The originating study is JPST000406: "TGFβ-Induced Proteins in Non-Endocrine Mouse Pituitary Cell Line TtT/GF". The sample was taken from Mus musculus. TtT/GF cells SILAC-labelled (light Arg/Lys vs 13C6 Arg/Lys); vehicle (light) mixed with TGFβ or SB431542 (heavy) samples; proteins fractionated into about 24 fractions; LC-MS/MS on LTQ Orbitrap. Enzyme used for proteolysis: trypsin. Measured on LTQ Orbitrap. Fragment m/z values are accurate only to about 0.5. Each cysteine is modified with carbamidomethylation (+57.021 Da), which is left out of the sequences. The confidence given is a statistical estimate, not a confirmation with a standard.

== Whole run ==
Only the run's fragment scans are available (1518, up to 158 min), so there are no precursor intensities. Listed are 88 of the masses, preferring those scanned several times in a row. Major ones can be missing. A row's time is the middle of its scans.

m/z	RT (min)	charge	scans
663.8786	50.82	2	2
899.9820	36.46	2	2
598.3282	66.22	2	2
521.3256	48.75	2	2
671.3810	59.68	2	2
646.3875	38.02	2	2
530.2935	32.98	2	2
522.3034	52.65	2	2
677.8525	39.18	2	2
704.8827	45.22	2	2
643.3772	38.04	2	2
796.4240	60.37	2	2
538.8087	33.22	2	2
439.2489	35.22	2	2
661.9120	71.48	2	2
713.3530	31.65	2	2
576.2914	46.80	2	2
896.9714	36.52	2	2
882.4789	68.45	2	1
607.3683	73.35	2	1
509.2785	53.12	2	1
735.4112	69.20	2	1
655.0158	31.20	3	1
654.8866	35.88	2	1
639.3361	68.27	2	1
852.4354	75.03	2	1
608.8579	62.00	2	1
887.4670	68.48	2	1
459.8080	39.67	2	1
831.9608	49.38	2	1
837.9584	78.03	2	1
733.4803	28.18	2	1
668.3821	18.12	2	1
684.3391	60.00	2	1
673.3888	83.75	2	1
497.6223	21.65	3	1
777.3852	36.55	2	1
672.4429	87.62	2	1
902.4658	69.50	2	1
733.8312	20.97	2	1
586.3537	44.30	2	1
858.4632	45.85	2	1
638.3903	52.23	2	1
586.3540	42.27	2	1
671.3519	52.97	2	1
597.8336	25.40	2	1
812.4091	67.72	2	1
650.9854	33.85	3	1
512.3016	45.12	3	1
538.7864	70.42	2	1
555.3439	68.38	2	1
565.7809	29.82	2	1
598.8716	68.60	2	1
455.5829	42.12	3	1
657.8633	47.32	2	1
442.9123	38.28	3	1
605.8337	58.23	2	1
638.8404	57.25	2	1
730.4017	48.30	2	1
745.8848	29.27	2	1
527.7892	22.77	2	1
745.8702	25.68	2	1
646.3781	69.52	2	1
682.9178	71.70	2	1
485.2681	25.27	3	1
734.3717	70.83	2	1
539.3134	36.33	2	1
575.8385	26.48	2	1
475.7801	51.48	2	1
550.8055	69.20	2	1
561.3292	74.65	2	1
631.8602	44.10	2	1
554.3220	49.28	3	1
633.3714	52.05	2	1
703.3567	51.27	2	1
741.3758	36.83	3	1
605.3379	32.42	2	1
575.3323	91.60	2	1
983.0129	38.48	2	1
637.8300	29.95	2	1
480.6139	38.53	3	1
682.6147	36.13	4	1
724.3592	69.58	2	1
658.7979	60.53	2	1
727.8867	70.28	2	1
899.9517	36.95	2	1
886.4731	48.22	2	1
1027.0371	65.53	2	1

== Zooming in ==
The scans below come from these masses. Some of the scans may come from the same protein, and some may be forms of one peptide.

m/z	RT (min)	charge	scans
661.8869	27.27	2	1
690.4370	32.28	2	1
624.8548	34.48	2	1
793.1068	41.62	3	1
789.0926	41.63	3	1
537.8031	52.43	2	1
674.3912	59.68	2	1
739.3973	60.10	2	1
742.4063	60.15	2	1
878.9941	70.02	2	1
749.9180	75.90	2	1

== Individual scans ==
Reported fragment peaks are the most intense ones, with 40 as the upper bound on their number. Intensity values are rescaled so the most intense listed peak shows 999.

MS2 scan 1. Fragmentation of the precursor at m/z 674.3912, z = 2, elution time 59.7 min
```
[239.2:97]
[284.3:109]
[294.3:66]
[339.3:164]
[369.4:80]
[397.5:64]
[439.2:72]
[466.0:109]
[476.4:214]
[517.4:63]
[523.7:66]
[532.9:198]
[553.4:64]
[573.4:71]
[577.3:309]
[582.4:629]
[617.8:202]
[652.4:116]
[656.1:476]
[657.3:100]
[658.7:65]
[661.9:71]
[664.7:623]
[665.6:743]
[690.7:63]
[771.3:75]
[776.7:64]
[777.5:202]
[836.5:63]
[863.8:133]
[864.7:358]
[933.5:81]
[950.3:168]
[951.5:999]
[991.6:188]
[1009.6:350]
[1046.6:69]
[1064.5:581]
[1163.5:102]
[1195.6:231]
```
Peak identities:
* 284.3 = b3
* 339.3 = y2
* 369.4 = a4
* 397.5 = b4
* 476.4 = y3
* 523.7 = y9-H2O²⁺
* 532.9 = y9²⁺
* 553.4 = b6-H2O
* 573.4 = y10-H2O²⁺
* 577.3 = y4
* 582.4 = y10²⁺
* 617.8 = y11²⁺
* 665.6 = p-H2O²⁺
* 690.7 = y5
* 771.3 = b8
* 777.5 = y6
* 864.7 = y7
* 933.5 = y8-H2O
* 951.5 = y8
* 991.6 = b10-H2O
* 1009.6 = b10
* 1046.6 = y9-H2O
* 1064.5 = y9
* 1163.5 = y10
* 1195.6 = b11
Suggested sequence: LAVLSSSLTHWK[Label:13C(6)]
Conf.: very strong
Other possibilities: -

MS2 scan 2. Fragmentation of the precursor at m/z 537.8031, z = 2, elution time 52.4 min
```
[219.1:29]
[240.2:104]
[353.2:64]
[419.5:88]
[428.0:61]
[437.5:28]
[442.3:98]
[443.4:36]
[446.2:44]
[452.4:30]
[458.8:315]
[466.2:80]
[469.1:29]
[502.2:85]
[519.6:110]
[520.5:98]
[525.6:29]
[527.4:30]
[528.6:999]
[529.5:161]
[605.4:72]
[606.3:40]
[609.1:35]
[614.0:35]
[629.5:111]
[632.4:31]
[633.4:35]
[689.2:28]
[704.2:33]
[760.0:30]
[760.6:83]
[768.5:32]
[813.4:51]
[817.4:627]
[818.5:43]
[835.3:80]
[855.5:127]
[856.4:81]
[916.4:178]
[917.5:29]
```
Peak identities:
* 240.2 = y2 or b3-H2O
* 353.2 = y3
* 446.2 = b5
* 458.8 = y8²⁺
* 466.2 = y4
* 502.2 = y9²⁺
* 528.6 = p-H2O²⁺
* 609.1 = b6
* 629.5 = y5
* 704.2 = b7-H2O
* 760.6 = y6
* 817.4 = y7
* 818.5 = y7 M+1
* 835.3 = b8
* 916.4 = y8
* 917.5 = y8 M+1
Suggested sequence: ASVGMYLISK[Label:13C(6)]
Conf.: very strong
Other possibilities: -

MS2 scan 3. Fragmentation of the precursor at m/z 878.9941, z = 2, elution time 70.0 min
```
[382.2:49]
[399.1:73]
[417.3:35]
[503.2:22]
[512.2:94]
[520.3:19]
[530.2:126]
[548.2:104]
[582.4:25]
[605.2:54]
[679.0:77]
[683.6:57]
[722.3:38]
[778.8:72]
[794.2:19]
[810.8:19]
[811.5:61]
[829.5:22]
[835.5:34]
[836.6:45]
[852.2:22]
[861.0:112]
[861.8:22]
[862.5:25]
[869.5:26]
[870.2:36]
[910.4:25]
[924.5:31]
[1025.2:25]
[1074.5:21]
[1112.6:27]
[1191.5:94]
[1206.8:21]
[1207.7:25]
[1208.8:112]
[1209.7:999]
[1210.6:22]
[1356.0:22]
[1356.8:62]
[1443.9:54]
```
Peak identities:
* 520.3 = a5
* 530.2 = b5-H2O
* 548.2 = b5 or y11-H2O²⁺
* 582.4 = y6
* 679.0 = y13²⁺
* 683.6 = y7
* 811.5 = y8
* 829.5 = y16²⁺
* 870.2 = p-H2O²⁺
* 924.5 = y9
* 1074.5 = b10
* 1112.6 = y11
* 1209.7 = y12
* 1210.6 = y12 M+1
* 1356.8 = y13
* 1443.9 = y14
Suggested sequence: VTLSFPSTLQTGTGTLK[Label:13C(6)]
Conf.: very strong
Other possibilities: -

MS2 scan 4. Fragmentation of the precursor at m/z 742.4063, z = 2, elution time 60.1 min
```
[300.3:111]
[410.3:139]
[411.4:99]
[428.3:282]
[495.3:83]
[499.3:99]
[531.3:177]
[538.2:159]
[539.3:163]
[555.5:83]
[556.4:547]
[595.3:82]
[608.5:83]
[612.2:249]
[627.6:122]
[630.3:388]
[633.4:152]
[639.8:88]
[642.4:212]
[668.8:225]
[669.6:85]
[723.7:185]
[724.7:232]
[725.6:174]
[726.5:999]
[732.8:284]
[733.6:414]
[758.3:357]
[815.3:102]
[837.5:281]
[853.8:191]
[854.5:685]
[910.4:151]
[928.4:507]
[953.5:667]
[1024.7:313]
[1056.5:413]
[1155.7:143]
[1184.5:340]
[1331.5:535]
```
Peak identities:
* 300.3 = y2
* 410.3 = y3-H2O
* 428.3 = y3
* 531.3 = b5
* 538.2 = y4-H2O
* 539.3 = y4-NH3
* 556.4 = y4
* 612.2 = b6-H2O
* 630.3 = b6
* 642.4 = y11²⁺
* 726.5 = y6
* 733.6 = p-H2O²⁺
* 758.3 = b7
* 815.3 = b8
* 837.5 = y7-NH3
* 854.5 = y7
* 910.4 = b9-H2O
* 928.4 = b9
* 953.5 = y8
* 1024.7 = y9
* 1056.5 = b10
* 1155.7 = y10
* 1184.5 = b11
* 1331.5 = b12
Suggested sequence: LSQMAVQGLQQFK[Label:13C(6)]
Conf.: very strong
Other possibilities: -

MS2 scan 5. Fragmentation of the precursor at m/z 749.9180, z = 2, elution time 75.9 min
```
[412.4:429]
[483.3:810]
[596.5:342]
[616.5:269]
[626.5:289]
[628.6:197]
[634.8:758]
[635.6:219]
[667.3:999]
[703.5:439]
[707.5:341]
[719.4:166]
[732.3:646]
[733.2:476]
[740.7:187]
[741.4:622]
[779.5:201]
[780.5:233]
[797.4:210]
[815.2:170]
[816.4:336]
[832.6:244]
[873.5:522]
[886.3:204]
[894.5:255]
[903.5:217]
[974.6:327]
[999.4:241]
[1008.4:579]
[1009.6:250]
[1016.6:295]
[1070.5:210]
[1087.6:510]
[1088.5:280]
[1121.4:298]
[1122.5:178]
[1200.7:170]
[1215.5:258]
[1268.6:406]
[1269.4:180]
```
Peak identities:
* 412.4 = y3
* 483.3 = y4
* 596.5 = y5
* 634.8 = y11²⁺
* 667.3 = y6
* 719.4 = b6
* 740.7 = p-H2O²⁺
* 780.5 = y7
* 832.6 = b7
* 894.5 = y8
* 903.5 = b8
* 999.4 = b9-NH3
* 1008.4 = y9
* 1009.6 = y9 M+1
* 1016.6 = b9
* 1070.5 = b10-NH3
* 1087.6 = b10
* 1088.5 = b10 M+1
* 1121.4 = y10
* 1122.5 = y10 M+1
* 1215.5 = b11
* 1268.6 = y11
* 1269.4 = y11 M+1
Suggested sequence: MVFINNIALAQMK[Label:13C(6)]
Conf.: very strong
Other possibilities: -

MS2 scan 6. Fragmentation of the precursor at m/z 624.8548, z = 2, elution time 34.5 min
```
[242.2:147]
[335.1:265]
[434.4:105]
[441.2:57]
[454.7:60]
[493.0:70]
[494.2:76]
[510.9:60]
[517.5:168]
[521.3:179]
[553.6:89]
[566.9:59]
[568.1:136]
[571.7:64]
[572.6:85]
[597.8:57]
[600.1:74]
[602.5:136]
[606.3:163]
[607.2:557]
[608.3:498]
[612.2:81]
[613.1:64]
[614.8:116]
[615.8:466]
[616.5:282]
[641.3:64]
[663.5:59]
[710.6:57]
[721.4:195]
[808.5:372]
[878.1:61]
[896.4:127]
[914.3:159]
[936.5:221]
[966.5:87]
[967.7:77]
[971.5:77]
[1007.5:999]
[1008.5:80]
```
Peak identities:
* 242.2 = b2
* 335.1 = y3
* 434.4 = y4
* 441.2 = b4
* 521.3 = y5
* 608.3 = y6
* 615.8 = p-H2O²⁺
* 641.3 = b6
* 721.4 = y7
* 808.5 = y8
* 896.4 = b9-H2O
* 914.3 = b9
* 936.5 = y9
* 971.5 = b10
* 1007.5 = y10
* 1008.5 = y10 M+1
Suggested sequence: LQAQSLSSVGPR[Label:13C(6)]
Conf.: very strong
Other possibilities: -

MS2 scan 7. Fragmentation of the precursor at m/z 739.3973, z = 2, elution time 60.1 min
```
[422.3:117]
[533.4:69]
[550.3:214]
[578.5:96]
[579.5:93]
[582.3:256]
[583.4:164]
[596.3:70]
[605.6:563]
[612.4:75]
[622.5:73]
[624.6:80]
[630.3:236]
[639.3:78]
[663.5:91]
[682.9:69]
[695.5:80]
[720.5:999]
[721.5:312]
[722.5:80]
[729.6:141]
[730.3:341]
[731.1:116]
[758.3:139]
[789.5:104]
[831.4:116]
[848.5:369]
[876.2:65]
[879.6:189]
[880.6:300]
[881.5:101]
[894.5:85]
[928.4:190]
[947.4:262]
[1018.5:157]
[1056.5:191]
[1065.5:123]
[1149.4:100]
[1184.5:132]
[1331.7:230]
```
Compared with scan 4, the neutral mass is about 6.02 Da lighter. The peaks in common include scan 4's b6, b7, b9, b10, b11 and b12. Shifted by that mass: scan 4's y3 to 422.3, y4 to 550.3, y6 to 720.5, y7 to 848.5, y8 to 947.4.
Peak identities:
* 422.3 = y3
* 533.4 = y4-NH3
* 550.3 = y4
* 612.4 = b6-H2O
* 630.3 = b6
* 639.3 = y11²⁺
* 663.5 = y5
* 682.9 = y12²⁺
* 720.5 = y6
* 721.5 = y6 M+1
* 730.3 = p-H2O²⁺
* 758.3 = b7
* 831.4 = y7-NH3
* 848.5 = y7
* 928.4 = b9
* 947.4 = y8
* 1018.5 = y9
* 1056.5 = b10
* 1149.4 = y10
* 1184.5 = b11
* 1331.7 = b12
Suggested sequence: LSQMAVQGLQQFK
Conf.: very strong
Other possibilities: -

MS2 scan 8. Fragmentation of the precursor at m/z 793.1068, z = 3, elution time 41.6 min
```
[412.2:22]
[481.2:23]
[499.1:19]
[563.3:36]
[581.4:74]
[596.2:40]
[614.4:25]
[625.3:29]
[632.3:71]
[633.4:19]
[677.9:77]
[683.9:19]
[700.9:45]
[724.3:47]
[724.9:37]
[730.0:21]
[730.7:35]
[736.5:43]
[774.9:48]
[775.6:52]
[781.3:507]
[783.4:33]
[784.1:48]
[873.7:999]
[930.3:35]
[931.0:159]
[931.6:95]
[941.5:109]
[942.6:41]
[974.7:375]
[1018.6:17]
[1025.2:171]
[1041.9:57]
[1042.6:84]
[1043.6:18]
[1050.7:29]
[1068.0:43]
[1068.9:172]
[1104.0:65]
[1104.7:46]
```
Peak identities:
* 412.2 = b5-H2O
* 632.3 = b7
* 633.4 = b7 M+1
* 873.7 = y17²⁺
* 931.0 = y18²⁺
* 974.7 = y19²⁺
* 1018.6 = y10
* 1025.2 = y20²⁺
* 1068.9 = y21²⁺
Suggested sequence: GIASTSDPPTANIK[Label:13C(6)]PTPVVSTPSK[Label:13C(6)]
Conf.: strong
Other possibilities: -

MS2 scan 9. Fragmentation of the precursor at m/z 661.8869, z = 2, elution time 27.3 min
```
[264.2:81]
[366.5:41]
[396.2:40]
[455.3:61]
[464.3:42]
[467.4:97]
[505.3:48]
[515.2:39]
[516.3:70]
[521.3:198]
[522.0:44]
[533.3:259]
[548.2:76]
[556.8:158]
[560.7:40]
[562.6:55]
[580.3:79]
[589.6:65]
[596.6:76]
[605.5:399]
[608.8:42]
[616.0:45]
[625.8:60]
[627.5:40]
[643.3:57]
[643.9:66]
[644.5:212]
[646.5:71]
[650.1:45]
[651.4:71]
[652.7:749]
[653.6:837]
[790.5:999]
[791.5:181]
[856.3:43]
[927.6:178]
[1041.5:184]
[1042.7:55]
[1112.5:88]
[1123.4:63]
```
Peak identities:
* 264.2 = b3-H2O
* 396.2 = b4
* 464.3 = y8²⁺
* 467.4 = y4
* 505.3 = a5
* 515.2 = b5-H2O
* 516.3 = b5-NH3
* 521.3 = y9²⁺
* 533.3 = b5
* 556.8 = y10²⁺
* 580.3 = y5
* 605.5 = y11²⁺
* 652.7 = p-H2O²⁺
* 790.5 = y7
* 791.5 = y7 M+1
* 856.3 = b8
* 927.6 = y8
* 1041.5 = y9
* 1042.7 = y9 M+1
* 1112.5 = y10
Suggested sequence: LPANHPLLTGQR[Label:13C(6)]
Conf.: very strong
Other possibilities: -

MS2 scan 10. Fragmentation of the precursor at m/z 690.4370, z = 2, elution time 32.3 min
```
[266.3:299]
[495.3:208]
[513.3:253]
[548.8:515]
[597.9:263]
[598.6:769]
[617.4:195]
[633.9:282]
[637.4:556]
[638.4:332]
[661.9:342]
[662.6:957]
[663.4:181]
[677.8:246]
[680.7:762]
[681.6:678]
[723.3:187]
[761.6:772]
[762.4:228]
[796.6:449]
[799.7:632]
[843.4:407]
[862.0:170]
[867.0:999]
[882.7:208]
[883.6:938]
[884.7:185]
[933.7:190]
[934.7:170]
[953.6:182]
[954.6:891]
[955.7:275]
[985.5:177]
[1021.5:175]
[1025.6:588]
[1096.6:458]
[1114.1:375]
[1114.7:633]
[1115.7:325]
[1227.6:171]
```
Peak identities:
* 266.3 = y2 or b3-H2O
* 513.3 = y10²⁺
* 548.8 = y11²⁺
* 598.6 = y12²⁺
* 633.9 = y13²⁺
* 662.6 = y6
* 796.6 = y7
* 883.6 = y8
* 884.7 = y8 M+1
* 954.6 = y9
* 955.7 = y9 M+1
* 985.5 = b11
* 1025.6 = y10
* 1096.6 = y11
* 1114.7 = b12
* 1115.7 = b12 M+1
* 1227.6 = b13
Suggested sequence: IAVAAASK[Label:13C(6)]PAVEIK[Label:13C(6)]
Conf.: very strong
Other possibilities: -

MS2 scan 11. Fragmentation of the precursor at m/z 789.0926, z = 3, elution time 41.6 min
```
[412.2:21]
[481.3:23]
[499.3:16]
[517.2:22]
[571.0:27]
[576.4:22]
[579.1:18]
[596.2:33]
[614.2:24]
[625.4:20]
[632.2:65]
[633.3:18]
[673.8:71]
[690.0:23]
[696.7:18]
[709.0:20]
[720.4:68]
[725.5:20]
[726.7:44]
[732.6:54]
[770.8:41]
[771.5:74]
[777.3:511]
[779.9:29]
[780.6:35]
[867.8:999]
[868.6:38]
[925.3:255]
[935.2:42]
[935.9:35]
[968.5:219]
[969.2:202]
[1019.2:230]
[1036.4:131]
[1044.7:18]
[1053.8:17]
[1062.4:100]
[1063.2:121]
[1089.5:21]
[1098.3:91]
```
Relative to scan 8, this peptide measures about 12.04 Da lighter. The peaks in common include that scan's b7. Shifted by that mass, divided by the ion's charge: that scan's y17²⁺ to 867.8, y18²⁺ to 925.3, y19²⁺ to 968.5, y20²⁺ to 1019.2, y21²⁺ to 1062.4.
Peak identities:
* 412.2 = b5-H2O
* 517.2 = b6
* 571.0 = y11²⁺
* 632.2 = b7
* 633.3 = b7 M+1
* 867.8 = y17²⁺
* 925.3 = y18²⁺
* 968.5 = y19²⁺
* 1019.2 = y20²⁺
* 1062.4 = y21²⁺
* 1098.3 = y22²⁺
Suggested sequence: GIASTSDPPTANIKPTPVVSTPSK
Conf.: strong
Other possibilities: -

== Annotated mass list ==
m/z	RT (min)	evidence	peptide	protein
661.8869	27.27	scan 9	LPANHPLLTGQR[Label:13C(6)]	Atp6v1a
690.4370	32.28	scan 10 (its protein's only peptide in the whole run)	IAVAAASK[Label:13C(6)]PAVEIK[Label:13C(6)]	Crabp2 (rests on one peptide)
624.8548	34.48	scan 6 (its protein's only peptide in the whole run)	LQAQSLSSVGPR[Label:13C(6)]	Sart1 (rests on one peptide)
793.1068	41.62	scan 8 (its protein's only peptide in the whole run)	GIASTSDPPTANIK[Label:13C(6)]PTPVVSTPSK[Label:13C(6)]	Tpr (rests on one peptide)
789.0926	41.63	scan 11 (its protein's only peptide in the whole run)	GIASTSDPPTANIKPTPVVSTPSK	Tpr (rests on one peptide)
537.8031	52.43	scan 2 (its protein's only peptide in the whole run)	ASVGMYLISK[Label:13C(6)]	Asns (rests on one peptide)
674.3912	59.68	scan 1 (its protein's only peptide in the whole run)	LAVLSSSLTHWK[Label:13C(6)]	Lamtor1 (rests on one peptide)
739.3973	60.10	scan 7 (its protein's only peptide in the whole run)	LSQMAVQGLQQFK	Sec63 (rests on one peptide)
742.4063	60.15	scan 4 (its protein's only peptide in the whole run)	LSQMAVQGLQQFK[Label:13C(6)]	Sec63 (rests on one peptide)
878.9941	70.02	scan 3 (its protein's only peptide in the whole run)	VTLSFPSTLQTGTGTLK[Label:13C(6)]	Npepps (rests on one peptide)
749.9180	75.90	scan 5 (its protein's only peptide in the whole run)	MVFINNIALAQMK[Label:13C(6)]	Lrpprc (rests on one peptide)